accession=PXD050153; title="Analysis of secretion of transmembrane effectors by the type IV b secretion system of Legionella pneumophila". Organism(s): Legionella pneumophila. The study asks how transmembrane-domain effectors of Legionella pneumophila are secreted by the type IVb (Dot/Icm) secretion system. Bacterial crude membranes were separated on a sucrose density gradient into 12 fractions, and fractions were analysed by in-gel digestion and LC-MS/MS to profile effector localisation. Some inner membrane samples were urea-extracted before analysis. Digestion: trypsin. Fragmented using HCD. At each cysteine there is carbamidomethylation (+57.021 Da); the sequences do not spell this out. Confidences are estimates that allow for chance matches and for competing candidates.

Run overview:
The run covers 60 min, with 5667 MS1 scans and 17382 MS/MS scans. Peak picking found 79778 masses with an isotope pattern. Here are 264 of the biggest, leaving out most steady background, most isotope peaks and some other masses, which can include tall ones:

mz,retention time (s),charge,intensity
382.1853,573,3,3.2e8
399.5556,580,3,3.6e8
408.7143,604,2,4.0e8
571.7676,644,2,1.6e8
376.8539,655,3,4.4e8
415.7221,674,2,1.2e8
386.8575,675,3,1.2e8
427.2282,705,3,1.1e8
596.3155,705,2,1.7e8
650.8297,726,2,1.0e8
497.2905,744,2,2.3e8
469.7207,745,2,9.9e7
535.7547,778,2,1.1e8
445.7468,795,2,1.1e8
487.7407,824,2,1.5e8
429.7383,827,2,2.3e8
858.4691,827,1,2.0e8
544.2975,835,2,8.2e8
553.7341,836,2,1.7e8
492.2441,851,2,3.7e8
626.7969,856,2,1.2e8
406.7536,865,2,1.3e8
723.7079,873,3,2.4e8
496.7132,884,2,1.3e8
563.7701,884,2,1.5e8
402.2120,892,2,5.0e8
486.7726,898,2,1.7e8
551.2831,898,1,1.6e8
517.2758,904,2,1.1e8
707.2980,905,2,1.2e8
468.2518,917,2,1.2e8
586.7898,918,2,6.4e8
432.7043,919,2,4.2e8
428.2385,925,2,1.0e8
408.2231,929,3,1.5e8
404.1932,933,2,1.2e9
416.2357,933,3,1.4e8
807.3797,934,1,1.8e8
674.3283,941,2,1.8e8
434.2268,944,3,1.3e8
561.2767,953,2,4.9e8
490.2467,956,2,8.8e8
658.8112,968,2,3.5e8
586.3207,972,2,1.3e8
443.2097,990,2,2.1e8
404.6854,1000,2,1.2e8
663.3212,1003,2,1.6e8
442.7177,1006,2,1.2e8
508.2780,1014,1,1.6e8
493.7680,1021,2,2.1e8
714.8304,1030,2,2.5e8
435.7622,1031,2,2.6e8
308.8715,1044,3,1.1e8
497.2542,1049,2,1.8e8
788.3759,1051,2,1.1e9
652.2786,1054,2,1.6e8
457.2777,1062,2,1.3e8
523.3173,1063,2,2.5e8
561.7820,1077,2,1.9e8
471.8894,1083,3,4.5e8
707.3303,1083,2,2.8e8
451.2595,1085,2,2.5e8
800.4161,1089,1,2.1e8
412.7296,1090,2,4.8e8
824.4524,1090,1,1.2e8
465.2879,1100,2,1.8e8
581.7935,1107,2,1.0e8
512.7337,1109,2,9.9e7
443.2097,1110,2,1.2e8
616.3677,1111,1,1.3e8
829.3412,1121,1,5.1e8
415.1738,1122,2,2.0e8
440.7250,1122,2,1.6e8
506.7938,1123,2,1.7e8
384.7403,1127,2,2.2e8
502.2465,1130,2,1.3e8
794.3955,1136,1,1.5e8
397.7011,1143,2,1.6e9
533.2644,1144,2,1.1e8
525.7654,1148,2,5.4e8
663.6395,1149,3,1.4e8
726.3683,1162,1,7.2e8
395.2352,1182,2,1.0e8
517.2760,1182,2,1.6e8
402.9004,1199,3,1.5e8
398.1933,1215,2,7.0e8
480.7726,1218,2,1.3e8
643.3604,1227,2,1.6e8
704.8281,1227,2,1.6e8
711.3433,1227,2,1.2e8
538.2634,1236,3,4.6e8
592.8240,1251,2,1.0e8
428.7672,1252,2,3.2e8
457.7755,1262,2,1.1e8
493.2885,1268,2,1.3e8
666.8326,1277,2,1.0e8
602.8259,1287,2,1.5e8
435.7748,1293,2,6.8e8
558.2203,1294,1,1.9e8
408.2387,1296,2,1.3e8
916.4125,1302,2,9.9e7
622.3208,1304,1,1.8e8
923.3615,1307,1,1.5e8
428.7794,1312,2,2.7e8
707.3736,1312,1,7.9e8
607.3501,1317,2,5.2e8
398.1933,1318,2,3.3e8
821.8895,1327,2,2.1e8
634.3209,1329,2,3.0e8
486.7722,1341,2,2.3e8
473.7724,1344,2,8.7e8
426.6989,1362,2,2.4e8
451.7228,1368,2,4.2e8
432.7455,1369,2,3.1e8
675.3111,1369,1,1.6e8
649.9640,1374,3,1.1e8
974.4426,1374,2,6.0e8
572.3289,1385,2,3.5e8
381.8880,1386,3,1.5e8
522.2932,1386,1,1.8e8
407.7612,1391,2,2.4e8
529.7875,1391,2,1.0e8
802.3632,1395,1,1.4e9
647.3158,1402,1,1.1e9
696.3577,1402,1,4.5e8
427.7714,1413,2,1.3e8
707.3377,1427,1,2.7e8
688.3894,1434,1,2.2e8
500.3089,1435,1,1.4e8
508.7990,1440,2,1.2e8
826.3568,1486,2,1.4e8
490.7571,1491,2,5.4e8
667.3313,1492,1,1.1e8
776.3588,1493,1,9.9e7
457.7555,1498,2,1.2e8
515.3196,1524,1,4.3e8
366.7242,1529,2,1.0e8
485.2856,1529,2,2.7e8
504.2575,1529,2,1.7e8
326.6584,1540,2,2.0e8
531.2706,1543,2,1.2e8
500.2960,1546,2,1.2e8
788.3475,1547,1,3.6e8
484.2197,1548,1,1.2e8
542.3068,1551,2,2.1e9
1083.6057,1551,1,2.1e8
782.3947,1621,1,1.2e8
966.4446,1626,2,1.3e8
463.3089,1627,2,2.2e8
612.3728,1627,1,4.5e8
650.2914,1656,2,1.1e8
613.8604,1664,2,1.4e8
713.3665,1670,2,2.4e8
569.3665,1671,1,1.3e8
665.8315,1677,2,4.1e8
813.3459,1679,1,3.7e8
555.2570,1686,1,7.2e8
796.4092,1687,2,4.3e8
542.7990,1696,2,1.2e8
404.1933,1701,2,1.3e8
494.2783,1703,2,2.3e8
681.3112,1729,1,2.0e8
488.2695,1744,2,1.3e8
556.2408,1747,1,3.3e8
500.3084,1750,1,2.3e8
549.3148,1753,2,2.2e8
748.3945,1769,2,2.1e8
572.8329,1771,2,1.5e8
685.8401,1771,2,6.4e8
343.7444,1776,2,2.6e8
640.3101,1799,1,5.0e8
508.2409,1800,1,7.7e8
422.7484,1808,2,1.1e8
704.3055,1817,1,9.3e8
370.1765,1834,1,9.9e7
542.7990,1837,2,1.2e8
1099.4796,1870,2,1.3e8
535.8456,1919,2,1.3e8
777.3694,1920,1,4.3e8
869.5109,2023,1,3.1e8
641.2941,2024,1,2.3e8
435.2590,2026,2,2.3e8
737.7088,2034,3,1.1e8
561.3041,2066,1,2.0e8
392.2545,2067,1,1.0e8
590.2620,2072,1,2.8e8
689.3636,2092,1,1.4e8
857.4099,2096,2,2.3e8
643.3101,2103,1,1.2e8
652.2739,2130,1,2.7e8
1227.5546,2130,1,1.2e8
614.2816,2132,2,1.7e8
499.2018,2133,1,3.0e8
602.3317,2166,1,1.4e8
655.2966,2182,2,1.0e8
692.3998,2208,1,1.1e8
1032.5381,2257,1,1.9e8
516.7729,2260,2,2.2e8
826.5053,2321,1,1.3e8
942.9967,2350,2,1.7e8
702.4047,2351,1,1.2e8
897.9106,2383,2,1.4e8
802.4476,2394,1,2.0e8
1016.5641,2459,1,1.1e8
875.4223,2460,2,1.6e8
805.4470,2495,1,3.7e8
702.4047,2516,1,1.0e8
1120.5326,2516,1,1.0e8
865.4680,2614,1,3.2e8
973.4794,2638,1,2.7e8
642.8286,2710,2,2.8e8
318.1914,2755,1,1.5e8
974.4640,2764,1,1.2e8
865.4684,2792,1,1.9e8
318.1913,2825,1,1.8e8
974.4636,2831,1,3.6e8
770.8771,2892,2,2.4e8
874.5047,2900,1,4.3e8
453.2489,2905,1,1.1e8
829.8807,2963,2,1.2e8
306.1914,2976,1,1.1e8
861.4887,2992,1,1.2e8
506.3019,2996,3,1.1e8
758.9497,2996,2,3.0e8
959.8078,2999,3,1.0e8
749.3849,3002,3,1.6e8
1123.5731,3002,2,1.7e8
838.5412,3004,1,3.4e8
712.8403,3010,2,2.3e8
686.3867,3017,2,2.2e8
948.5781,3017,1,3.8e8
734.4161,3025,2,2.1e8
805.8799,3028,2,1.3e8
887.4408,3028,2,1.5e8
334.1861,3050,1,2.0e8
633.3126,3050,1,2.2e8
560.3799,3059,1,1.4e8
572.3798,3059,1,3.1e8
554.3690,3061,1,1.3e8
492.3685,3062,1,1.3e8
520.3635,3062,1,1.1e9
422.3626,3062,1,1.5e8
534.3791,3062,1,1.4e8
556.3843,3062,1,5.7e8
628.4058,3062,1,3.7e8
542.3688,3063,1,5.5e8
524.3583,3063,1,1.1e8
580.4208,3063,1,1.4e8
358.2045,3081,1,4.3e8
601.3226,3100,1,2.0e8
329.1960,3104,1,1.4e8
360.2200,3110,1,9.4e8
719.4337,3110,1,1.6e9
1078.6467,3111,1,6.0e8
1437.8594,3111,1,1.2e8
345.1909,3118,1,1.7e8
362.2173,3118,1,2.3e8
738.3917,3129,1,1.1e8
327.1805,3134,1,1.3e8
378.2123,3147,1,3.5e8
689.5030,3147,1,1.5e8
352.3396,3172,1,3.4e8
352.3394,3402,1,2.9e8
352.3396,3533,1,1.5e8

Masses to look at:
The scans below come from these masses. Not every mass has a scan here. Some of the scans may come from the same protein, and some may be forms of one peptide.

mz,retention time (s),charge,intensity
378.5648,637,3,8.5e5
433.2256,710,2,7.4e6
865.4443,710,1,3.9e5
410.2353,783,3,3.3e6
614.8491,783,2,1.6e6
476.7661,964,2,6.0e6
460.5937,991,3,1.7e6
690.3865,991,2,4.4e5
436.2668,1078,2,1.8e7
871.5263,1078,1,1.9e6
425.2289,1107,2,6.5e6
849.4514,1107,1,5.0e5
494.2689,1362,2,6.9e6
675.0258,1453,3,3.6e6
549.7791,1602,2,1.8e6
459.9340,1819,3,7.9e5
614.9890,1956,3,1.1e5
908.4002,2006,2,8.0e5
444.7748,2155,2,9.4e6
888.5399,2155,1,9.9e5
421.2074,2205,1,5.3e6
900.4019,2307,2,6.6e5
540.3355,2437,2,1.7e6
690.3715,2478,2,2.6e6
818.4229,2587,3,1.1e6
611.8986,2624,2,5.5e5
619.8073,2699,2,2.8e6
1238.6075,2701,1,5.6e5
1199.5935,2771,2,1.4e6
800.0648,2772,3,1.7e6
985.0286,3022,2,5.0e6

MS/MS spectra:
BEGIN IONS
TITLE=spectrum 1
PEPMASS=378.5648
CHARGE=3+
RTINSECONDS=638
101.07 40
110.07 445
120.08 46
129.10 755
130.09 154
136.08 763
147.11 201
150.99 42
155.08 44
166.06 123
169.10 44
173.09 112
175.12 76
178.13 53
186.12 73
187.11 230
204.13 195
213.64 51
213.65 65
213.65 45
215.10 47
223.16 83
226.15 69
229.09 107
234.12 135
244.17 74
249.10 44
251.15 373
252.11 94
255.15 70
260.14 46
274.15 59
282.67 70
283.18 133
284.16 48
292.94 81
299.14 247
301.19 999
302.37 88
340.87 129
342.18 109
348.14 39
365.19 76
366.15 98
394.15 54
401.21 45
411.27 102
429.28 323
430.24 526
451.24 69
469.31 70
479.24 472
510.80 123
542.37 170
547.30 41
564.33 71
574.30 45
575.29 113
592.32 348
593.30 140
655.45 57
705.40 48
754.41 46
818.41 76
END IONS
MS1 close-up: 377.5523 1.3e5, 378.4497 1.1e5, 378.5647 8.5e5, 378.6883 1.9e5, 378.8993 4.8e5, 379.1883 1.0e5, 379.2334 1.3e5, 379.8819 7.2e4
Top hit: LHNNLIKPGK, 99%
From: Poly-beta-hydroxybutyrate polymerase (lpg0599, Q5ZXY1)
Peaks accounted for:
* 110.07 = imm. H
* 129.10 = y(1)-H2O
* 130.09 = y(1)-NH3
* 147.11 = y(1)
* 155.08 = internal-PG
* 186.12 = y(2)-H2O
* 187.11 = y(2)-NH3
* 204.13 = y(2)
* 223.16 = a(2)
* 226.15 = internal-KP
* 229.09 = internal-NN
* 251.15 = b(2)
* 252.11 = internal-HN
* 283.18 = y(3)-H2O
* 284.16 = y(3)-NH3
* 301.19 = y(3)
* 340.87 = y(9)+++
* 342.18 = internal-NNL
* 365.19 = b(3)
* 366.15 = internal-HNN
* 411.27 = y(4)-H2O
* 429.28 = y(4)
* 451.24 = a(4)
* 469.31 = internal-NLIK
* 479.24 = b(4)
* 510.80 = y(9)++
* 542.37 = y(5)
* 564.33 = a(5)
* 575.29 = b(5)-NH3
* 592.32 = b(5)
* 655.45 = y(6)
* 705.40 = b(6)

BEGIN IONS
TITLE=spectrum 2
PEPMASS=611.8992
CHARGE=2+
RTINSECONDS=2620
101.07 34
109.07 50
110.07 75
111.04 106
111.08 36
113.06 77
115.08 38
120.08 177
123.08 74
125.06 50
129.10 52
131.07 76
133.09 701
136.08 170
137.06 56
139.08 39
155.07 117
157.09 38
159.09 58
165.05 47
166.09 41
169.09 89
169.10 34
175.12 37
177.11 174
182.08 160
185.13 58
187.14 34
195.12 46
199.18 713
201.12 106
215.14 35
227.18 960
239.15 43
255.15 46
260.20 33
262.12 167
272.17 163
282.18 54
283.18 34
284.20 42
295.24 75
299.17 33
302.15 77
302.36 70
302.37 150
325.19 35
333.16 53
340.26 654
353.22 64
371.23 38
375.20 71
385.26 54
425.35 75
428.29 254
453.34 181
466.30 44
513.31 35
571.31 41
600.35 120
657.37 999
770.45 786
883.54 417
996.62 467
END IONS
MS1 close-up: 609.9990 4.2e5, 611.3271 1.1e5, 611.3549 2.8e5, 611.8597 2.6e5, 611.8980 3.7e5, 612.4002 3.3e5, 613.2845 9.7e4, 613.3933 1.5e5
Top hit: LILLIGSQLPR, 99%
From: Peptide MFS transporter (O6C86_09620, A0AAP3HDJ3)
Peaks accounted for:
* 101.07 = imm. Q
* 175.12 = y(1)
* 199.18 = a(2)
* 227.18 = b(2)
* 255.15 = y(2)-NH3
* 272.17 = y(2)
* 284.20 = internal-LIG
* 340.26 = b(3)
* 371.23 = internal-LIGS
* 385.26 = y(3)
* 425.35 = a(4)
* 453.34 = b(4)
* 513.31 = y(4)
* 600.35 = y(5)
* 657.37 = y(6)
* 770.45 = y(7)
* 883.54 = y(8)
* 996.62 = y(9)

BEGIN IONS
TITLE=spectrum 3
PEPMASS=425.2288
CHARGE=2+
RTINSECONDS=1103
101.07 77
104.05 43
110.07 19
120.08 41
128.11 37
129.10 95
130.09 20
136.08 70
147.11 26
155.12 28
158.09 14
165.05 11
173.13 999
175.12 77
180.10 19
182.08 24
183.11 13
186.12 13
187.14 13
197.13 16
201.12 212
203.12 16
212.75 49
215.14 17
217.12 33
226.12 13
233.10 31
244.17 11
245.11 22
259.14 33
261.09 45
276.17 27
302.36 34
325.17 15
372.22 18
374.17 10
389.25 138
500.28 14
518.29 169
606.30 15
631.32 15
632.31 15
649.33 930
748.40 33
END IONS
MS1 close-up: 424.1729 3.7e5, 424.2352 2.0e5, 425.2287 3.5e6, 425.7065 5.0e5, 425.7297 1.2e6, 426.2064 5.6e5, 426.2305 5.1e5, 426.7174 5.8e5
Top hit: TVMELTR, 99%
From: Putative Fis-like DNA-binding protein (fis_3, A0A128X5S9)
Peaks accounted for:
* 104.05 = imm. M
* 158.09 = y(1)-NH3
* 173.13 = a(2)
* 175.12 = y(1)
* 183.11 = b(2)-H2O
* 187.14 = internal-LT-CO
* 197.13 = internal-LT-H2O
* 201.12 = b(2)
* 215.14 = internal-LT
* 233.10 = internal-ME-CO
* 259.14 = y(2)-NH3
* 261.09 = internal-ME
* 276.17 = y(2)
* 325.17 = y(5)++
* 372.22 = y(3)-NH3
* 374.17 = internal-MEL
* 389.25 = y(3)
* 500.28 = y(4)-H2O
* 518.29 = y(4)
* 631.32 = y(5)-H2O
* 632.31 = y(5)-NH3
* 649.33 = y(5)
* 748.40 = y(6)

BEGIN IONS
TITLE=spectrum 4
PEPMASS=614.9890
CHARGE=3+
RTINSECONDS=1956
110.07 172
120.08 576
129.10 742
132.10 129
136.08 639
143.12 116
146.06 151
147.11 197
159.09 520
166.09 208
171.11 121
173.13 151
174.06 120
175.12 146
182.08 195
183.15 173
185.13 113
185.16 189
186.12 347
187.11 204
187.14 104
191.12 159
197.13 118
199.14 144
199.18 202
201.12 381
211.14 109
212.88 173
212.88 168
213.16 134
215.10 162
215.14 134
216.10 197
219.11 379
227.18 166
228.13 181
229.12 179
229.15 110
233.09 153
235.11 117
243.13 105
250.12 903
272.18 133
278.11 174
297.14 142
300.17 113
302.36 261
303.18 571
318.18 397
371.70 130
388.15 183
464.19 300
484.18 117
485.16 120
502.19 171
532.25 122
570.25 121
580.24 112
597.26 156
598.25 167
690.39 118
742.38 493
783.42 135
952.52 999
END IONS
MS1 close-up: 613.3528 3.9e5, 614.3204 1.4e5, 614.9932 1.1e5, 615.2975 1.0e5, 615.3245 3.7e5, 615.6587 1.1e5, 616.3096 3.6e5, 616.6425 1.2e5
Top hit: NYWLEGKPLPINDQR, 99%
From: Poly-beta-hydroxybutyrate polymerase (lpg0599, Q5ZXY1)
Peaks accounted for:
* 136.08 = imm. Y
* 159.09 = imm. W
* 175.12 = y(1)
* 250.12 = a(2)
* 278.11 = b(2)
* 303.18 = y(2)
* 371.70 = y(6)++
* 464.19 = b(3)
* 532.25 = y(4)
* 690.39 = y(12)++
* 742.38 = y(6)
* 783.42 = y(13)++
* 952.52 = y(8)

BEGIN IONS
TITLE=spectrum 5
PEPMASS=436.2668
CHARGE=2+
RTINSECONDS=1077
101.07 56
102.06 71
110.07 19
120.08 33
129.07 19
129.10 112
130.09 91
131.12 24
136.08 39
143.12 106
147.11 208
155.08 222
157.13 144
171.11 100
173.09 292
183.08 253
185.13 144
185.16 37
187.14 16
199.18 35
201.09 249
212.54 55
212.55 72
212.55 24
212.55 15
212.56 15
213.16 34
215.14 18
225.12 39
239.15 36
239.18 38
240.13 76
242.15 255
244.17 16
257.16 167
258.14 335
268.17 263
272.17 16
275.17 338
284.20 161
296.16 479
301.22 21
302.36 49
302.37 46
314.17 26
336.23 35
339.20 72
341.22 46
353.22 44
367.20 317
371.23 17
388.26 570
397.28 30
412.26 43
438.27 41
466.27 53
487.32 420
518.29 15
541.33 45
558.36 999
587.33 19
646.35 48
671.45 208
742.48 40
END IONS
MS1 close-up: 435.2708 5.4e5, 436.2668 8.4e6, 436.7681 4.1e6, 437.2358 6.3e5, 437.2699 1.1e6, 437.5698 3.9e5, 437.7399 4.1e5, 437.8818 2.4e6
Top hit: EAIAVIQK, 99%
From: Poly-beta-hydroxybutyrate polymerase (lpg0599, Q5ZXY1)
Peaks accounted for:
* 101.07 = imm. Q
* 102.06 = a(1)
* 129.10 = y(1)-H2O
* 130.09 = y(1)-NH3
* 143.12 = internal-AV-CO
* 147.11 = y(1)
* 157.13 = internal-AI-CO
* 171.11 = internal-AV
* 173.09 = a(2)
* 183.08 = b(2)-H2O
* 185.13 = internal-AI
* 185.16 = internal-VI-CO
* 201.09 = b(2)
* 213.16 = internal-VI
* 242.15 = internal-IQ
* 244.17 = y(4)++
* 257.16 = y(2)-H2O
* 258.14 = y(2)-NH3
* 275.17 = y(2)
* 284.20 = internal-IAV
* 296.16 = b(3)-H2O
* 314.17 = b(3)
* 336.23 = y(6)++
* 341.22 = internal-VIQ
* 367.20 = b(4)-H2O
* 371.23 = y(3)-NH3
* 388.26 = y(3)
* 397.28 = internal-IAVI
* 412.26 = internal-AVIQ
* 466.27 = b(5)-H2O
* 487.32 = y(4)
* 541.33 = y(5)-NH3
* 558.36 = y(5)
* 671.45 = y(6)
* 742.48 = y(7)

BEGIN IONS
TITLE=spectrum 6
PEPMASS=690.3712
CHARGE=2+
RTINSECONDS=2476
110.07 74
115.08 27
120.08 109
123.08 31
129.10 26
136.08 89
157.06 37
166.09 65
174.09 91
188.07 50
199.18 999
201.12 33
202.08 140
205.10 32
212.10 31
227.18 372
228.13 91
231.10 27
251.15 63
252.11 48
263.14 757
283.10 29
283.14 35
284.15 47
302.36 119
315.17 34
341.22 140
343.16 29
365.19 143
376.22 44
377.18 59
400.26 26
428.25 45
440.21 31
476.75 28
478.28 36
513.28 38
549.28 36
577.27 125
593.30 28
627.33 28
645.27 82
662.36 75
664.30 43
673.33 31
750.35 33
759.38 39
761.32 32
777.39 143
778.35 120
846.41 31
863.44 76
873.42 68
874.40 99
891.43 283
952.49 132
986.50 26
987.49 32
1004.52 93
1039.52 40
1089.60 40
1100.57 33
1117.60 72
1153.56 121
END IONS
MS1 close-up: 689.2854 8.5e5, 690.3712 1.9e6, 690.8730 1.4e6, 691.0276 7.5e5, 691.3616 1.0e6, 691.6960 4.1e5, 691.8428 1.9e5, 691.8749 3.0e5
Top hit: LINSPDINHLPF, 99%
From: Poly-beta-hydroxybutyrate polymerase (lpg0599, Q5ZXY1)
Peaks accounted for:
* 110.07 = imm. H
* 120.08 = imm. F
* 166.09 = y(1)
* 174.09 = internal-NS-CO
* 199.18 = a(2)
* 202.08 = internal-NS
* 227.18 = b(2)
* 228.13 = internal-IN
* 251.15 = internal-HL
* 252.11 = internal-NH
* 263.14 = y(2)
* 315.17 = internal-INS
* 341.22 = b(3)
* 343.16 = internal-DIN
* 365.19 = internal-INH
* 376.22 = y(3)
* 400.26 = a(4)
* 428.25 = b(4)
* 440.21 = internal-PDIN
* 476.75 = y(8)++
* 478.28 = internal-INHL
* 513.28 = y(4)
* 577.27 = internal-PDINH
* 627.33 = y(5)
* 952.49 = y(8)
* 986.50 = b(9)-H2O
* 987.49 = b(9)-NH3
* 1004.52 = b(9)
* 1039.52 = y(9)
* 1089.60 = a(10)
* 1100.57 = b(10)-NH3
* 1117.60 = b(10)
* 1153.56 = y(10)

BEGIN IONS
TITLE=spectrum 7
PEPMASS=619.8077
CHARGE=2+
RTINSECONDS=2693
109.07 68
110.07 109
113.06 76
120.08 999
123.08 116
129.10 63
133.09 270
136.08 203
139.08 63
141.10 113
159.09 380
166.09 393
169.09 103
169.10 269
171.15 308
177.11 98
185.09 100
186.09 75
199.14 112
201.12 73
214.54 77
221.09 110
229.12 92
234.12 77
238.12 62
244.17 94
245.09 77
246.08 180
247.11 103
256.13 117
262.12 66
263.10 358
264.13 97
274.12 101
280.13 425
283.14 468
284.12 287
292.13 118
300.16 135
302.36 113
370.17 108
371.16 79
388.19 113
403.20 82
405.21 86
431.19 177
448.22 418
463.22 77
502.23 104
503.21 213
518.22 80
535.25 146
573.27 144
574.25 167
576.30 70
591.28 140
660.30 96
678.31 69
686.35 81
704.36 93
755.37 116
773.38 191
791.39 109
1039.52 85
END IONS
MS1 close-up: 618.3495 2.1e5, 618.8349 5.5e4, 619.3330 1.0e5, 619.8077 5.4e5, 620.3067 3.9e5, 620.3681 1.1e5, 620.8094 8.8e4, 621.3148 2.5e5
Top hit: QYLDALSPANF, 99%
From: Poly-beta-hydroxybutyrate polymerase (lpg0599, Q5ZXY1)
Peaks accounted for:
* 120.08 = imm. F
* 136.08 = imm. Y
* 141.10 = internal-PA-CO
* 166.09 = y(1)
* 169.10 = internal-PA
* 185.09 = internal-SP
* 186.09 = internal-AN
* 201.12 = internal-LS
* 229.12 = internal-LD
* 238.12 = internal-SPA-H2O
* 256.13 = internal-SPA
* 262.12 = y(2)-H2O
* 263.10 = y(2)-NH3
* 264.13 = a(2)
* 274.12 = b(2)-H2O
* 280.13 = y(2)
* 283.14 = internal-PAN
* 292.13 = b(2)
* 300.16 = internal-LDA
* 370.17 = internal-SPAN
* 388.19 = b(3)-NH3
* 405.21 = b(3)
* 431.19 = y(4)-NH3
* 448.22 = y(4)
* 463.22 = internal-YLDA
* 502.23 = b(4)-H2O
* 503.21 = b(4)-NH3
* 518.22 = y(5)-NH3
* 535.25 = y(5)
* 573.27 = b(5)-H2O
* 574.25 = b(5)-NH3
* 591.28 = b(5)
* 686.35 = b(6)-H2O
* 704.36 = b(6)
* 773.38 = b(7)-H2O
* 791.39 = b(7)

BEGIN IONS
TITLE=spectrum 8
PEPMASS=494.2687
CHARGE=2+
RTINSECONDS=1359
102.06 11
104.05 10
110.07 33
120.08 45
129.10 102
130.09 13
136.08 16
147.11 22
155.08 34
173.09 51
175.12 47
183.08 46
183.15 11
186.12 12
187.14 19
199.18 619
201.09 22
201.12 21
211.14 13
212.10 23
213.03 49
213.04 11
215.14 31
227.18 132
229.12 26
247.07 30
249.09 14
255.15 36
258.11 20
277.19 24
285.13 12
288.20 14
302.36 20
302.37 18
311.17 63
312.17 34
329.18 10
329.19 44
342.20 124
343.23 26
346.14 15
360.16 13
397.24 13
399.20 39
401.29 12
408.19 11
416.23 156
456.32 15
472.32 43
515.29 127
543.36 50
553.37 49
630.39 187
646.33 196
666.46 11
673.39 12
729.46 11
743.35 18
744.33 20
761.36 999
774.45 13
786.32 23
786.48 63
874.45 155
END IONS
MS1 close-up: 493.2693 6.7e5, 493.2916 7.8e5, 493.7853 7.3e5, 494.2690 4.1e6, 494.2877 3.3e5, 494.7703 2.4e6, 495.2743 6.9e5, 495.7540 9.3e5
Top hit: IIDMVSGPR, 99%
From: Lysosomal dipeptide transporter MFSD1 (uhpC_1, A0A2S6FBV6)
Peaks accounted for:
* 104.05 = imm. M
* 155.08 = internal-GP
* 175.12 = y(1)
* 199.18 = a(2)
* 201.12 = internal-ID-CO
* 227.18 = b(2)
* 229.12 = internal-ID
* 247.07 = internal-DM
* 255.15 = y(2)-NH3
* 312.17 = y(3)-NH3
* 329.19 = y(3)
* 342.20 = b(3)
* 346.14 = internal-DMV
* 360.16 = internal-IDM
* 399.20 = y(4)-NH3
* 416.23 = y(4)
* 515.29 = y(5)
* 646.33 = y(6)
* 743.35 = y(7)-H2O
* 744.33 = y(7)-NH3
* 761.36 = y(7)
* 874.45 = y(8)
Probable co-eluting peptide: EAGVSAALIR (2+, m/z 493.79): b(2) 201.09, b(3) 258.11, y(2) 288.20, y(3) 401.29, y(4) 472.32, y(5) 543.36, y(6) 630.39, y(7) 729.46, y(8) 786.48

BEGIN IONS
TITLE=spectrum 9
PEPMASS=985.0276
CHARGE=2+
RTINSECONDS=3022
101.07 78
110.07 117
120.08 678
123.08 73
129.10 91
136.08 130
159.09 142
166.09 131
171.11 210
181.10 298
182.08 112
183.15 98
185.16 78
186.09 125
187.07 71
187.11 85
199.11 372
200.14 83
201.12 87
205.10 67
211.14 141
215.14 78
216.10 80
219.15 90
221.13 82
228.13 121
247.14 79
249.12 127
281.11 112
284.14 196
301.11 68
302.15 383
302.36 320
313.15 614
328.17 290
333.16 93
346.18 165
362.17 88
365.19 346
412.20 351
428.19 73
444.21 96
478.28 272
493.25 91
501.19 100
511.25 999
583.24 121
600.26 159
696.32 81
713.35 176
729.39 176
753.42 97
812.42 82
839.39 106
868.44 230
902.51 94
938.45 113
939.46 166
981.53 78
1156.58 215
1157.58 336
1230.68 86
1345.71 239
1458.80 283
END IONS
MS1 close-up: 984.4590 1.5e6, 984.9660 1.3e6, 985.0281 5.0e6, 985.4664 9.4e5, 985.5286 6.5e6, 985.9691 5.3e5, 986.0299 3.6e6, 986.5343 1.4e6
Top hit: LNHIPIDVTNIDIPTFF, 99%
From: Poly-beta-hydroxybutyrate polymerase (lpg0599, Q5ZXY1)
Peaks accounted for:
* 110.07 = imm. H
* 120.08 = imm. F
* 166.09 = y(1)
* 200.14 = a(2)
* 228.13 = b(2)
* 313.15 = y(2)
* 328.17 = internal-PTF-H2O
* 346.18 = internal-PTF
* 365.19 = b(3)
* 444.21 = internal-TNID
* 478.28 = b(4)
* 493.25 = y(4)-H2O
* 511.25 = y(4)
* 902.51 = b(8)
* 1230.68 = b(11)
* 1345.71 = b(12)
* 1458.80 = b(13)

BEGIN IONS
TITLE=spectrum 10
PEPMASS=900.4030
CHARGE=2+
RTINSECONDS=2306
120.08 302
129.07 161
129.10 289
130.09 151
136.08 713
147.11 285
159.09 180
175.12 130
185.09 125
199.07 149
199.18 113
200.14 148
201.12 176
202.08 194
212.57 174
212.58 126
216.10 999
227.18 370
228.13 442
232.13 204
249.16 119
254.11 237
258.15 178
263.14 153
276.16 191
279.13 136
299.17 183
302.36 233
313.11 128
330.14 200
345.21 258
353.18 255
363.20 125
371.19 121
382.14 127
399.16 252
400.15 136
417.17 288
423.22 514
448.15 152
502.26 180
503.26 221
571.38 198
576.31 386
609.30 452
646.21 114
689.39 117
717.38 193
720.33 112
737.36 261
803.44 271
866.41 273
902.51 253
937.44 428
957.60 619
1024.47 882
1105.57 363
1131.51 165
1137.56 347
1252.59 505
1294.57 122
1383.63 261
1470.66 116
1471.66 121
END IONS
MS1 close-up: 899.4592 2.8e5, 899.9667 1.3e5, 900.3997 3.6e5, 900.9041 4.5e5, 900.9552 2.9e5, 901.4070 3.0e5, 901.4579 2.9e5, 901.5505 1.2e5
Top hit: TNNSMDLSAEQWFEK, 99%
From: Poly-beta-hydroxybutyrate polymerase (lpg0599, Q5ZXY1)
Peaks accounted for:
* 120.08 = imm. F
* 129.10 = y(1)-H2O
* 130.09 = y(1)-NH3
* 147.11 = y(1)
* 159.09 = imm. W
* 199.07 = b(2)-NH3
* 201.12 = internal-LS
* 202.08 = internal-NS
* 216.10 = b(2)
* 258.15 = y(2)-H2O
* 276.16 = y(2)
* 313.11 = b(3)-NH3
* 330.14 = b(3)
* 399.16 = b(4)-H2O
* 400.15 = b(4)-NH3
* 417.17 = b(4)
* 423.22 = y(3)
* 448.15 = internal-NSMD
* 609.30 = y(4)
* 646.21 = b(6)-NH3
* 720.33 = y(5)-NH3
* 737.36 = y(5)
* 866.41 = y(6)
* 937.44 = y(7)
* 1024.47 = y(8)
* 1137.56 = y(9)
* 1252.59 = y(10)
* 1383.63 = y(11)
* 1470.66 = y(12)
* 1471.66 = y(12) isotope

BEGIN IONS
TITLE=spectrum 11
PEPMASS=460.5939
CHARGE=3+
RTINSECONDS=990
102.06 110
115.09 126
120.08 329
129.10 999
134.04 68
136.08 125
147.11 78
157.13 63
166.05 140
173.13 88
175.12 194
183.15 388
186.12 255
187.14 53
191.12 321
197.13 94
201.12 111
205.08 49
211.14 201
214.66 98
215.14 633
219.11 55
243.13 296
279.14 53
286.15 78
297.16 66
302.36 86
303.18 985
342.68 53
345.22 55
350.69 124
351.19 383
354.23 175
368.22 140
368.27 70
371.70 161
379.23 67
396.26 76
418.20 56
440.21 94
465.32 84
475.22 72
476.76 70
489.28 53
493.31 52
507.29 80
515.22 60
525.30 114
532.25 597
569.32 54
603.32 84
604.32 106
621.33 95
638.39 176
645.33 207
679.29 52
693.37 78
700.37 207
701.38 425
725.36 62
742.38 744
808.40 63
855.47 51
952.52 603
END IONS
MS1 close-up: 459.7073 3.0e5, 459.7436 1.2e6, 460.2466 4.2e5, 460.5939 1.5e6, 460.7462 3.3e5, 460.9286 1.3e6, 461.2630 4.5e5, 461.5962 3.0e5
Against scan 4, this peptide measures about 463.19 Da lighter. The peaks in common include that scan's y(1), y(2), y(4), y(6), y(6)++ and y(8).
Top hit: LEGKPLPINDQR, 99%
From: Poly-beta-hydroxybutyrate polymerase (lpg0599, Q5ZXY1)
Peaks accounted for:
* 102.06 = imm. E
* 175.12 = y(1)
* 183.15 = internal-PL-CO
* 186.12 = internal-GK
* 211.14 = internal-PL
* 215.14 = a(2)
* 243.13 = b(2)
* 286.15 = y(2)-NH3
* 303.18 = y(2)
* 368.22 = b(7)++
* 371.70 = y(6)++
* 396.26 = internal-GKPL
* 418.20 = y(3)
* 440.21 = internal-PIND
* 476.76 = y(8)++
* 507.29 = b(5)-H2O
* 515.22 = y(4)-NH3
* 525.30 = b(5)
* 532.25 = y(4)
* 569.32 = y(10)++
* 638.39 = b(6)
* 645.33 = y(5)
* 725.36 = y(6)-NH3
* 742.38 = y(6)
* 855.47 = y(7)
* 952.52 = y(8)

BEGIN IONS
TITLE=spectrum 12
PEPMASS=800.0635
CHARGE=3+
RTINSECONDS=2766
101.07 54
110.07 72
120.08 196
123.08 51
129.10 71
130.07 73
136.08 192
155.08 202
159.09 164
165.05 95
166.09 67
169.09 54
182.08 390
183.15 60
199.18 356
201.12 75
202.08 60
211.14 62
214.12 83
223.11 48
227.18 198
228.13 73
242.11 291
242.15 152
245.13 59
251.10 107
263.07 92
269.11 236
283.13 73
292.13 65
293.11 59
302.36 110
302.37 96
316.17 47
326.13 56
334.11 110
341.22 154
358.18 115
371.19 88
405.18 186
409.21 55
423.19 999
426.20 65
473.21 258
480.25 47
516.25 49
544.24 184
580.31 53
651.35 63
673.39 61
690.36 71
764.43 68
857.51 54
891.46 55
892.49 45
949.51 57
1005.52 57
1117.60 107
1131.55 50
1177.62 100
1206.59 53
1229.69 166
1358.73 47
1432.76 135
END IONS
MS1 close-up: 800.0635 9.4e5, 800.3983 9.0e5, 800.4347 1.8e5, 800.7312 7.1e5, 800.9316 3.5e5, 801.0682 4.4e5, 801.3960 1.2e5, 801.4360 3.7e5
Against scan 6, the neutral mass is about 1018.44 Da heavier. Shared peaks include scan 6's b(2), b(3) and b(10).
Top hit: LINSPDINHLPFAPIM(ox)DAPGSY, 90%
From: Poly-beta-hydroxybutyrate polymerase (lpg0599, Q5ZXY1)
Peaks accounted for:
* 110.07 = imm. H
* 120.08 = imm. F
* 136.08 = imm. Y
* 155.08 = internal-PG
* 182.08 = y(1)
* 183.15 = internal-LP-CO
* 199.18 = a(2)
* 202.08 = internal-NS
* 211.14 = internal-LP
* 227.18 = b(2)
* 228.13 = internal-IN
* 242.11 = internal-PGS
* 245.13 = internal-PF
* 251.10 = y(2)-H2O
* 263.07 = internal-M(ox)D
* 269.11 = y(2)
* 316.17 = internal-PFA
* 326.13 = y(3)
* 334.11 = internal-M(ox)DA
* 341.22 = b(3)
* 358.18 = internal-PIM(ox)
* 405.18 = y(4)-H2O
* 423.19 = y(4)
* 473.21 = internal-PIM(ox)D
* 544.24 = internal-PIM(ox)DA
* 690.36 = internal-PDINHL
* 1117.60 = b(10)
* 1432.76 = b(13)

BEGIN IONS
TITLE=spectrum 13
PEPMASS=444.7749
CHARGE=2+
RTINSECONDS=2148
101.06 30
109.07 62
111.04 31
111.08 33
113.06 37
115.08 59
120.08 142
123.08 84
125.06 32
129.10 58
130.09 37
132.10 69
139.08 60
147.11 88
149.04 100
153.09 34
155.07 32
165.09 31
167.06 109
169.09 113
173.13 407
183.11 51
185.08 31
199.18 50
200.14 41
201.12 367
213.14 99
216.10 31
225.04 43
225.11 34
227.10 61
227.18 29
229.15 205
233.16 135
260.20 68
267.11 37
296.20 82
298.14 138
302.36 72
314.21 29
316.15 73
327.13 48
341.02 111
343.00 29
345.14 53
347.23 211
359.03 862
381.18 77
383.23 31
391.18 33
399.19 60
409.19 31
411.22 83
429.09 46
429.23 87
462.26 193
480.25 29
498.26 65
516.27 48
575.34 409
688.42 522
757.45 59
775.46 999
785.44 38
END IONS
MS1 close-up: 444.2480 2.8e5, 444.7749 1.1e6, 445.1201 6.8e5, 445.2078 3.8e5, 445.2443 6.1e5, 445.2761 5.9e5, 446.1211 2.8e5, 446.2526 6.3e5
Top hit: ISILDSLK, 99%
From: Lysosomal dipeptide transporter MFSD1 (uhpC_1, A0A2S6FBV6)
Peaks accounted for:
* 129.10 = y(1)-H2O
* 130.09 = y(1)-NH3
* 147.11 = y(1)
* 173.13 = a(2)
* 183.11 = b(2)-H2O
* 199.18 = internal-IL-CO
* 201.12 = b(2)
* 227.18 = internal-IL
* 260.20 = y(2)
* 296.20 = b(3)-H2O
* 298.14 = internal-LDS-H2O
* 314.21 = b(3)
* 316.15 = internal-LDS
* 347.23 = y(3)
* 429.23 = internal-SILD
* 462.26 = y(4)
* 575.34 = y(5)
* 688.42 = y(6)
* 757.45 = y(7)-H2O
* 775.46 = y(7)

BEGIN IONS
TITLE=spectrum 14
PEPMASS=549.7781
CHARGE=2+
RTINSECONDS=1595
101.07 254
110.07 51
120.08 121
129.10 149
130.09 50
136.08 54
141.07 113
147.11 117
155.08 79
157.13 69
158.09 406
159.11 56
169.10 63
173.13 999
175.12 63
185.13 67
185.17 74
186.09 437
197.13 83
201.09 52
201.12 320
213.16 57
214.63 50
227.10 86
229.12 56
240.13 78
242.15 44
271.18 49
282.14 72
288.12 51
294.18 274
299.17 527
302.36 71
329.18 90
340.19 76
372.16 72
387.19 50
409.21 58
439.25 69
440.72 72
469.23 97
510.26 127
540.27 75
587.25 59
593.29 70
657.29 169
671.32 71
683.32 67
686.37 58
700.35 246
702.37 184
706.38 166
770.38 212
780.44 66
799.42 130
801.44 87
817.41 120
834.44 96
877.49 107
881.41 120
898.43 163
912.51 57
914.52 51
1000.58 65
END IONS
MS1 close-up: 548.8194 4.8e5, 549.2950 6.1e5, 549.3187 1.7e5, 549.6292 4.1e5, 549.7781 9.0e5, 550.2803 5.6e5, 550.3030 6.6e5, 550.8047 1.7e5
Top hit: SLQIM(ox)TDFK, 98%
From: Poly-beta-hydroxybutyrate polymerase (lpg0599, Q5ZXY1)
Peaks accounted for:
* 101.07 = imm. Q
* 120.08 = imm. F
* 129.10 = y(1)-H2O
* 130.09 = y(1)-NH3
* 147.11 = y(1)
* 173.13 = a(2)
* 201.12 = b(2)
* 294.18 = y(2)
* 329.18 = b(3)
* 409.21 = y(3)
* 440.72 = y(7)-H2O++
* 510.26 = y(4)
* 593.29 = y(5)-CH4SO
* 657.29 = y(5)
* 706.38 = y(6)-CH4SO
* 770.38 = y(6)
* 834.44 = y(7)-CH4SO
* 881.41 = y(7)-NH3
* 898.43 = y(7)

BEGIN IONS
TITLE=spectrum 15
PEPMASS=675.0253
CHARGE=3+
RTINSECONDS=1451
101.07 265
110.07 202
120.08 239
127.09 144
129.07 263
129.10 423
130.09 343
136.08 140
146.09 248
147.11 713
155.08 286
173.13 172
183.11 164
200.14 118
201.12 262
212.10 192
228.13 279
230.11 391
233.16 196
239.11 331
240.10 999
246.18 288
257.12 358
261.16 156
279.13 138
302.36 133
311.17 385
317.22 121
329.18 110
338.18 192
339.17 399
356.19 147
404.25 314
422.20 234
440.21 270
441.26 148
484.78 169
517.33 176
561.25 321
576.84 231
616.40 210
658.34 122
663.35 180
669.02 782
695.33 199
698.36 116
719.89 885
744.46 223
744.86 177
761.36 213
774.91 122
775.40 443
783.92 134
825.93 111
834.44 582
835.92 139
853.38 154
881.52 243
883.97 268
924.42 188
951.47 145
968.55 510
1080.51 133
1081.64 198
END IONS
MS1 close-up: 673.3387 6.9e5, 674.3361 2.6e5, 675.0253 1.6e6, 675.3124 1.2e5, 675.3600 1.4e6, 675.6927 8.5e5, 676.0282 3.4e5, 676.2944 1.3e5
Top hit: QQVTQGNDALSHQVISAVK, 99%
From: Putative Fis-like DNA-binding protein (fis_3, A0A128X5S9)
Peaks accounted for:
* 101.07 = a(1)
* 110.07 = imm. H
* 129.10 = y(1)-H2O
* 130.09 = y(1)-NH3
* 147.11 = y(1)
* 173.13 = internal-VT-CO
* 183.11 = internal-VT-H2O
* 200.14 = internal-QV-CO
* 201.12 = internal-VT
* 212.10 = internal-TQ-H2O
* 228.13 = internal-QV
* 230.11 = internal-TQ
* 239.11 = b(2)-H2O
* 240.10 = b(2)-NH3
* 246.18 = y(2)
* 257.12 = b(2)
* 311.17 = internal-QVT-H2O
* 317.22 = y(3)
* 329.18 = internal-QVT
* 338.18 = b(3)-H2O
* 339.17 = b(3)-NH3
* 356.19 = b(3)
* 404.25 = y(4)
* 440.21 = b(4)-NH3
* 441.26 = y(8)++
* 484.78 = y(9)++
* 517.33 = y(5)
* 576.84 = y(11)++
* 616.40 = y(6)
* 669.02 = parent-H2O+++
* 695.33 = b(13)-H2O++
* 719.89 = y(14)++
* 744.46 = y(7)
* 744.86 = b(14)-H2O++
* 774.91 = y(15)-H2O++
* 775.40 = y(15)-NH3++
* 783.92 = y(15)++
* 825.93 = y(16)-NH3++
* 834.44 = y(16)++
* 853.38 = b(8)-H2O
* 881.52 = y(8)
* 883.97 = y(17)++
* 924.42 = b(9)-H2O
* 968.55 = y(9)
* 1081.64 = y(10)

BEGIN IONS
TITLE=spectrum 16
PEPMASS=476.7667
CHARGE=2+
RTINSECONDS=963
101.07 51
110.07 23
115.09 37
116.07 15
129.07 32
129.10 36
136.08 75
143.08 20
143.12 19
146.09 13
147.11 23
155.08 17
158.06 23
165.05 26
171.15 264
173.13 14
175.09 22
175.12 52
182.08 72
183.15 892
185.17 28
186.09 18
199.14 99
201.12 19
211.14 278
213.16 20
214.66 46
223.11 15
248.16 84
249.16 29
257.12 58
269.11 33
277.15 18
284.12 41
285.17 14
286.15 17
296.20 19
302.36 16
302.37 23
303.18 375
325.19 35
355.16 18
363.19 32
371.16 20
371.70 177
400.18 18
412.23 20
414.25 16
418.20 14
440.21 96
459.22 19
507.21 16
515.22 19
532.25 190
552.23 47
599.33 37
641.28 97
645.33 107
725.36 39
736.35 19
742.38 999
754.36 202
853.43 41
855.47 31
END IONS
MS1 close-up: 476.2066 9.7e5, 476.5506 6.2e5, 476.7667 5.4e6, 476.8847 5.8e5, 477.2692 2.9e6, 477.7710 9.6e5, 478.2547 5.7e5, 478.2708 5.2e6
Relative to scan 11, the neutral mass is about 427.24 Da lighter. Shared peaks include that scan's y(1), y(2), y(3), y(4), y(5), y(6), y(6)++ and y(7). Shifted by that mass: scan 11's b(6) to 211.14 (b(2) here).
Top hit: PLPINDQR, 99%
From: Poly-beta-hydroxybutyrate polymerase (lpg0599, Q5ZXY1)
Peaks accounted for:
* 101.07 = imm. Q
* 175.12 = y(1)
* 183.15 = a(2)
* 211.14 = b(2)
* 285.17 = y(2)-H2O
* 286.15 = y(2)-NH3
* 303.18 = y(2)
* 325.19 = internal-PIN
* 371.70 = y(6)++
* 418.20 = y(3)
* 440.21 = internal-PIND
* 515.22 = y(4)-NH3
* 532.25 = y(4)
* 645.33 = y(5)
* 725.36 = y(6)-NH3
* 742.38 = y(6)
* 855.47 = y(7)

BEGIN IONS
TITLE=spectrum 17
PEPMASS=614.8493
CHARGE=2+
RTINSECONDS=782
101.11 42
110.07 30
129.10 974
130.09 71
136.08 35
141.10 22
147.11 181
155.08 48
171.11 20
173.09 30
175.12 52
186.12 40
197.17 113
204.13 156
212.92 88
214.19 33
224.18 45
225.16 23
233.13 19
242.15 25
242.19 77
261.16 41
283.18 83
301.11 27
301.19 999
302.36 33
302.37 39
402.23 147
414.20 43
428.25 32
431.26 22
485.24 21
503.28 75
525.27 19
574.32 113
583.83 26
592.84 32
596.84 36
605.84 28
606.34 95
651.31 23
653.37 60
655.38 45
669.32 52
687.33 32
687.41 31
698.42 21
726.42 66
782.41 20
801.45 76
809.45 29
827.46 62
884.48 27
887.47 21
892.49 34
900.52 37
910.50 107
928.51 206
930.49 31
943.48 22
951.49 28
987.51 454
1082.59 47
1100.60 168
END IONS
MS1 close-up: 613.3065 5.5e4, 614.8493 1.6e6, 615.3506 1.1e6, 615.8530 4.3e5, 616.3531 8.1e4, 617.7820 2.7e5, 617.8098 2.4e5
Top hit: KIGENLATTPGK, 99%
From: Poly-beta-hydroxybutyrate polymerase (lpg0599, Q5ZXY1)
Peaks accounted for:
* 101.11 = a(1)
* 129.10 = y(1)-H2O
* 130.09 = y(1)-NH3
* 147.11 = y(1)
* 155.08 = internal-PG
* 171.11 = internal-IG
* 173.09 = internal-AT
* 186.12 = y(2)-H2O
* 204.13 = y(2)
* 214.19 = a(2)
* 224.18 = b(2)-H2O
* 225.16 = b(2)-NH3
* 242.19 = b(2)
* 283.18 = y(3)-H2O
* 301.11 = internal-GEN
* 301.19 = y(3)
* 402.23 = y(4)
* 414.20 = internal-IGEN
* 428.25 = b(4)
* 503.28 = y(5)
* 525.27 = b(5)-NH3
* 574.32 = y(6)
* 605.84 = parent-H2O++
* 606.34 = parent-NH3++
* 655.38 = b(6)
* 687.41 = y(7)
* 698.42 = a(7)
* 726.42 = b(7)
* 801.45 = y(8)
* 809.45 = b(8)-H2O
* 827.46 = b(8)
* 900.52 = a(9)
* 910.50 = b(9)-H2O
* 928.51 = b(9)
* 930.49 = y(9)
* 987.51 = y(10)
* 1082.59 = b(11)
* 1100.60 = y(11)

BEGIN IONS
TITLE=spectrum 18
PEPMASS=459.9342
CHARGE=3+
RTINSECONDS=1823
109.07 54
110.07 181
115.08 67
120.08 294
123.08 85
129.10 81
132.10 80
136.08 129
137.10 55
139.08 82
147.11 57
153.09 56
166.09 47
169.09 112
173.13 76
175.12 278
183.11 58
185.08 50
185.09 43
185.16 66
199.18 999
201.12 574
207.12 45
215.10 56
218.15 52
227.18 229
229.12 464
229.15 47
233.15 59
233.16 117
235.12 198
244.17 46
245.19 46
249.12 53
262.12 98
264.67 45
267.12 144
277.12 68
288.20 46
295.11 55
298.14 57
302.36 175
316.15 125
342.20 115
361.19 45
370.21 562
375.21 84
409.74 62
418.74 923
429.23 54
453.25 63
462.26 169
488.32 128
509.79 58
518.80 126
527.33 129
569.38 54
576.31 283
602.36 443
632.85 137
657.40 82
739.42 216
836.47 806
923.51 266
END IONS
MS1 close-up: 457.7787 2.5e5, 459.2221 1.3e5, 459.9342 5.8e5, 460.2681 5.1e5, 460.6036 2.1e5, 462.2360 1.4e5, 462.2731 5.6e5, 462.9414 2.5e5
Top hit: ILDLSPHNSLIR, 99%
From: Poly-beta-hydroxybutyrate polymerase (lpg0599, Q5ZXY1)
Peaks accounted for:
* 110.07 = imm. H
* 173.13 = internal-LS-CO
* 175.12 = y(1)
* 183.11 = internal-LS-H2O
* 185.09 = internal-SP
* 199.18 = a(2)
* 201.12 = internal-LS
* 207.12 = internal-PH-CO
* 227.18 = b(2)
* 229.12 = internal-LD
* 235.12 = internal-PH
* 288.20 = y(2)
* 298.14 = internal-DLS-H2O
* 316.15 = internal-DLS
* 342.20 = b(3)
* 370.21 = y(6)++
* 409.74 = y(7)-H2O++
* 418.74 = y(7)++
* 429.23 = internal-LDLS
* 453.25 = y(8)-H2O++
* 462.26 = y(8)++
* 488.32 = y(4)
* 509.79 = y(9)-H2O++
* 518.80 = y(9)++
* 576.31 = y(10)++
* 602.36 = y(5)
* 632.85 = y(11)++
* 739.42 = y(6)
* 836.47 = y(7)
* 923.51 = y(8)

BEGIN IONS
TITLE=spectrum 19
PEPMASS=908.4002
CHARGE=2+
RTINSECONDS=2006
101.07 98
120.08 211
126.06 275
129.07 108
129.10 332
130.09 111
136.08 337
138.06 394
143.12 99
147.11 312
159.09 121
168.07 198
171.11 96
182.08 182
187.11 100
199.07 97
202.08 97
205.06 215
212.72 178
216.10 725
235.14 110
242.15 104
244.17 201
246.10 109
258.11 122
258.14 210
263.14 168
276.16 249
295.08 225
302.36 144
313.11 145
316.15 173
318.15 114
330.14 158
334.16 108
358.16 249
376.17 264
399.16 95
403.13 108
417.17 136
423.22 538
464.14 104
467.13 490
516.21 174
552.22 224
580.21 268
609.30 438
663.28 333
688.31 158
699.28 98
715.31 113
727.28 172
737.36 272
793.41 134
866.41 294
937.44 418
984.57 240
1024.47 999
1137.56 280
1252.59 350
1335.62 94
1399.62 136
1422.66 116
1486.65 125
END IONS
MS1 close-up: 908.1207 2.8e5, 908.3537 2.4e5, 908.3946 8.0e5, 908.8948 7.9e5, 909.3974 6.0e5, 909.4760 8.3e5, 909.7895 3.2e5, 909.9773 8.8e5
Against scan 10, this peptide measures about 15.99 Da heavier. Recurring here: scan 10's y(3), y(4), y(5), y(6), y(7), y(8), y(9) and y(10). Shifted by that mass: scan 10's y(11) to 1399.62, y(12) to 1486.65.
Top hit: TNNSM(ox)DLSAEQWFEK, 99%
From: Poly-beta-hydroxybutyrate polymerase (lpg0599, Q5ZXY1)
Peaks accounted for:
* 101.07 = imm. Q
* 120.08 = imm. F
* 129.10 = y(1)-H2O
* 130.09 = y(1)-NH3
* 147.11 = y(1)
* 159.09 = imm. W
* 199.07 = b(2)-NH3
* 202.08 = internal-NS
* 216.10 = b(2)
* 258.11 = internal-EQ
* 258.14 = y(2)-H2O
* 276.16 = y(2)
* 313.11 = b(3)-NH3
* 316.15 = internal-DLS
* 330.14 = b(3)
* 399.16 = b(4)-H2O
* 417.17 = b(4)
* 423.22 = y(3)
* 464.14 = internal-NSM(ox)D
* 609.30 = y(4)
* 737.36 = y(5)
* 866.41 = y(6)
* 937.44 = y(7)
* 1024.47 = y(8)
* 1137.56 = y(9)
* 1252.59 = y(10)
* 1335.62 = y(11)-CH4SO
* 1399.62 = y(11)
* 1422.66 = y(12)-CH4SO
* 1486.65 = y(12)

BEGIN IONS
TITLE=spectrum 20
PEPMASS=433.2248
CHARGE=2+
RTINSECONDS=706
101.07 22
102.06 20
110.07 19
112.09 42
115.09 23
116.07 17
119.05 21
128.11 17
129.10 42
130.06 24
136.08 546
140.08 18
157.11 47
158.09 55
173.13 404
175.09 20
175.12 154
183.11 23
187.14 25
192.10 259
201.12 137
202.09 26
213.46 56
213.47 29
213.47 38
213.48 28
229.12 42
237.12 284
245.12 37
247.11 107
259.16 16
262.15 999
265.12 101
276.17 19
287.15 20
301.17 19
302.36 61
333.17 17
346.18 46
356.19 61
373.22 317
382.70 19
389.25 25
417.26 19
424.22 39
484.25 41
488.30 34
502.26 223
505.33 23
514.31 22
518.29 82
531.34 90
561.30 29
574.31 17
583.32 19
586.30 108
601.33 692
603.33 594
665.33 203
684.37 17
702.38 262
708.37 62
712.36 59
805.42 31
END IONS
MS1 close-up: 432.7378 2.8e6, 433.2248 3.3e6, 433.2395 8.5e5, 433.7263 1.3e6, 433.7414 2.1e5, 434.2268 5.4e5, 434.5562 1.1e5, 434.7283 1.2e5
Compared with scan 3, the neutral mass is about 15.99 Da heavier. Shared peaks include that scan's b(2), y(1), y(2), y(3) and y(4). Moved by the same mass, divided by the ion's charge: that scan's y(5) to 665.33, y(5)++ to 333.17.
Top hit: TVM(ox)ELTR, 99%
From: Putative Fis-like DNA-binding protein (fis_3, A0A128X5S9)
Peaks accounted for:
* 102.06 = imm. E
* 112.09 = imm. R-NH3
* 157.11 = y(1)-H2O
* 158.09 = y(1)-NH3
* 173.13 = a(2)
* 175.12 = y(1)
* 183.11 = b(2)-H2O
* 201.12 = b(2)
* 276.17 = y(2)
* 301.17 = y(5)-CH4SO++
* 333.17 = y(5)++
* 382.70 = y(6)++
* 389.25 = y(3)
* 424.22 = parent-H2O++
* 518.29 = y(4)
* 601.33 = y(5)-CH4SO
* 665.33 = y(5)
Probable co-eluting peptide: RFLADSR (2+, m/z 432.74): y(2) 262.15, b(3) 417.26, b(4) 488.30, y(5) 561.30, b(5) 603.33, y(6) 708.37

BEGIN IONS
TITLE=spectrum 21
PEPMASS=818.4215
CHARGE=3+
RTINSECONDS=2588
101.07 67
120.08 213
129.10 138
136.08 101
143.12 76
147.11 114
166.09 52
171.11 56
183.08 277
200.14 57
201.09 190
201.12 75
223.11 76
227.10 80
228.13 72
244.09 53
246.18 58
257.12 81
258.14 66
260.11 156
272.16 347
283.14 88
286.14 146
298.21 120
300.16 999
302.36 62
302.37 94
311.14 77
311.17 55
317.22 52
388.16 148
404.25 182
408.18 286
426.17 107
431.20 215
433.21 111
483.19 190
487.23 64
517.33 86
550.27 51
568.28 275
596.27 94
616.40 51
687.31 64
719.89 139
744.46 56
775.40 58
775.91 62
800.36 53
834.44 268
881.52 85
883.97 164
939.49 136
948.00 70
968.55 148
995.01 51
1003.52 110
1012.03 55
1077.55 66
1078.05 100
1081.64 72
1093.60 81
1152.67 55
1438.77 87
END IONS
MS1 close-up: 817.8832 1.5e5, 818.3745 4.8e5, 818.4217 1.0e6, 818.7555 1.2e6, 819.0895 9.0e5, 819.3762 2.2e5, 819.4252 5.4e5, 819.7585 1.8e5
Compared with scan 15, this peptide measures about 430.19 Da heavier. Recurring here: scan 15's y(6), y(7), y(8), y(9), y(10), y(14)++, y(16)++ and y(17)++. Moved by the same mass: that scan's b(2) to 687.31 (b(6) here).
Top hit: (ac)-SAVMQQVTQGNDALSHQVISAVK, 99%
From: Putative Fis-like DNA-binding protein (fis_3, A0A128X5S9)
Peaks accounted for:
* 101.07 = imm. Q
* 129.10 = y(1)-H2O
* 143.12 = internal-AV-CO
* 147.11 = y(1)
* 171.11 = internal-AV
* 183.08 = b(2)-H2O
* 200.14 = internal-QV-CO
* 201.09 = b(2)
* 201.12 = internal-VT
* 228.13 = internal-QV
* 246.18 = y(2)
* 257.12 = internal-QQ
* 258.14 = internal-SAV
* 260.11 = internal-MQ
* 272.16 = a(3)
* 300.16 = b(3)
* 317.22 = y(3)
* 388.16 = internal-MQQ
* 404.25 = y(4)
* 431.20 = b(4)
* 487.23 = internal-VMQQ
* 517.33 = y(5)
* 616.40 = y(6)
* 687.31 = b(6)
* 719.89 = y(14)++
* 744.46 = y(7)
* 775.40 = y(15)-NH3++
* 775.91 = y(15)-NH3++ isotope
* 834.44 = y(16)++
* 881.52 = y(8)
* 883.97 = y(17)++
* 939.49 = y(18)-NH3++
* 948.00 = y(18)++
* 968.55 = y(9)
* 1003.52 = y(19)-NH3++
* 1012.03 = y(19)++
* 1077.55 = y(20)++
* 1078.05 = y(20)++ isotope
* 1081.64 = y(10)
* 1152.67 = y(11)
* 1438.77 = y(14)

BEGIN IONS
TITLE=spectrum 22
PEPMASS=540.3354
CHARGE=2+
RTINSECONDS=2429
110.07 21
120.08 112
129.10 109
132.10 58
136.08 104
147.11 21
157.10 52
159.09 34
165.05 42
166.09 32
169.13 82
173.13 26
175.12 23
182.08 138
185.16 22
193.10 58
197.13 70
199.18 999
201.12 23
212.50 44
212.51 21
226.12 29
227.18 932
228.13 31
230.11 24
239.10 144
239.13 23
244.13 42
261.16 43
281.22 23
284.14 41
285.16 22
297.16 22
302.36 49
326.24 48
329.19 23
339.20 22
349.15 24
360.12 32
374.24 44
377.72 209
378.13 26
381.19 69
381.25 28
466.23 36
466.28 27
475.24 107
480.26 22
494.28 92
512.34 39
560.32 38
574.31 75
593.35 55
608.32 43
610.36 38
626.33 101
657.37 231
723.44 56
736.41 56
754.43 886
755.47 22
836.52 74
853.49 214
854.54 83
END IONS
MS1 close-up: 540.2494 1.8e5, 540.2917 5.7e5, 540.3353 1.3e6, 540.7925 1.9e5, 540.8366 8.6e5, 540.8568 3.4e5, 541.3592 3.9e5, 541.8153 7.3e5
Top hit: LIVPPWINK, 99%
From: Poly-beta-hydroxybutyrate polymerase (lpg0599, Q5ZXY1)
Peaks accounted for:
* 129.10 = y(1)-H2O
* 147.11 = y(1)
* 159.09 = imm. W
* 169.13 = internal-VP-CO
* 197.13 = internal-VP
* 199.18 = a(2)
* 227.18 = b(2)
* 228.13 = internal-IN
* 244.13 = y(2)-NH3
* 261.16 = y(2)
* 284.14 = internal-PW
* 326.24 = b(3)
* 329.19 = y(5)++
* 374.24 = y(3)
* 377.72 = y(6)++
* 381.19 = internal-PPW
* 480.26 = internal-VPPW
* 494.28 = internal-PPWI
* 560.32 = y(4)
* 608.32 = internal-PPWIN
* 657.37 = y(5)
* 754.43 = y(6)
* 853.49 = y(7)

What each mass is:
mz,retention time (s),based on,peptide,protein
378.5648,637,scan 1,LHNNLIKPGK,Poly-beta-hydroxybutyrate polymerase (Q5ZXY1)
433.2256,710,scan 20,TVM(ox)ELTR,Putative Fis-like DNA-binding protein (A0A128X5S9)
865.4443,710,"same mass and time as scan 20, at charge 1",TVM(ox)ELTR,Putative Fis-like DNA-binding protein (A0A128X5S9)
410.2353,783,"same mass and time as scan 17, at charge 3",KIGENLATTPGK,Poly-beta-hydroxybutyrate polymerase (Q5ZXY1)
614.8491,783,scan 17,KIGENLATTPGK,Poly-beta-hydroxybutyrate polymerase (Q5ZXY1)
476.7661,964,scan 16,PLPINDQR,Poly-beta-hydroxybutyrate polymerase (Q5ZXY1)
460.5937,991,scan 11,LEGKPLPINDQR,Poly-beta-hydroxybutyrate polymerase (Q5ZXY1)
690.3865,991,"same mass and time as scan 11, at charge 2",LEGKPLPINDQR,Poly-beta-hydroxybutyrate polymerase (Q5ZXY1)
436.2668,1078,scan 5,EAIAVIQK,Poly-beta-hydroxybutyrate polymerase (Q5ZXY1)
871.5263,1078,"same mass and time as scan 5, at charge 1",EAIAVIQK,Poly-beta-hydroxybutyrate polymerase (Q5ZXY1)
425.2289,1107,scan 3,TVMELTR,Putative Fis-like DNA-binding protein (A0A128X5S9)
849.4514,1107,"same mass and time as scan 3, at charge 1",TVMELTR,Putative Fis-like DNA-binding protein (A0A128X5S9)
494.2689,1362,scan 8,IIDMVSGPR,Lysosomal dipeptide transporter MFSD1 (A0A2S6FBV6)
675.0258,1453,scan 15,QQVTQGNDALSHQVISAVK,Putative Fis-like DNA-binding protein (A0A128X5S9)
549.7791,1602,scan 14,SLQIM(ox)TDFK,Poly-beta-hydroxybutyrate polymerase (Q5ZXY1)
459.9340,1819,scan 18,ILDLSPHNSLIR,Poly-beta-hydroxybutyrate polymerase (Q5ZXY1)
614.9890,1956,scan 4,NYWLEGKPLPINDQR,Poly-beta-hydroxybutyrate polymerase (Q5ZXY1)
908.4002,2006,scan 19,TNNSM(ox)DLSAEQWFEK,Poly-beta-hydroxybutyrate polymerase (Q5ZXY1)
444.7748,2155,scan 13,ISILDSLK,Lysosomal dipeptide transporter MFSD1 (A0A2S6FBV6)
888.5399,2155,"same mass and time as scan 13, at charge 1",ISILDSLK,Lysosomal dipeptide transporter MFSD1 (A0A2S6FBV6)
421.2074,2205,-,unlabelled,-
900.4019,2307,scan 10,TNNSMDLSAEQWFEK,Poly-beta-hydroxybutyrate polymerase (Q5ZXY1)
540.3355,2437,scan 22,LIVPPWINK,Poly-beta-hydroxybutyrate polymerase (Q5ZXY1)
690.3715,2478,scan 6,LINSPDINHLPF,Poly-beta-hydroxybutyrate polymerase (Q5ZXY1)
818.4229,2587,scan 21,(ac)-SAVMQQVTQGNDALSHQVISAVK,Putative Fis-like DNA-binding protein (A0A128X5S9)
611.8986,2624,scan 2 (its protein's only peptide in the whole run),LILLIGSQLPR,Peptide MFS transporter (A0AAP3HDJ3) (rests on one peptide)
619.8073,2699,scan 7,QYLDALSPANF,Poly-beta-hydroxybutyrate polymerase (Q5ZXY1)
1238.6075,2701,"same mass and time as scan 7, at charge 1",QYLDALSPANF,Poly-beta-hydroxybutyrate polymerase (Q5ZXY1)
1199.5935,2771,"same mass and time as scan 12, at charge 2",LINSPDINHLPFAPIM(ox)DAPGSY,Poly-beta-hydroxybutyrate polymerase (Q5ZXY1)
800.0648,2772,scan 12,LINSPDINHLPFAPIM(ox)DAPGSY,Poly-beta-hydroxybutyrate polymerase (Q5ZXY1)
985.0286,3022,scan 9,LNHIPIDVTNIDIPTFF,Poly-beta-hydroxybutyrate polymerase (Q5ZXY1)

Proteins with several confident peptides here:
- Scans 1, 4, 5, 6, 7, 9, 10, 11, 12, 14, 16, 17, 18, 19 and 22: 14 peptides of Poly-beta-hydroxybutyrate polymerase (lpg0599, Q5ZXY1). These scans cover residues 24-32, 86-100, 150-160, 208-219, 245-253, 256-267, 303-310, 445-454, 457-473, 524-538 and 561-582 of its 586 residues.
- Scans 3, 15, 20 and 21: 3 peptides of Putative Fis-like DNA-binding protein (fis_3, A0A128X5S9). These scans cover residues 2-24 and 54-60 of its 95 residues.
- Scans 8 and 13: 2 peptides of Lysosomal dipeptide transporter MFSD1 (uhpC_1, A0A2S6FBV6). These scans cover residues 212-219 and 376-384 of its 427 residues.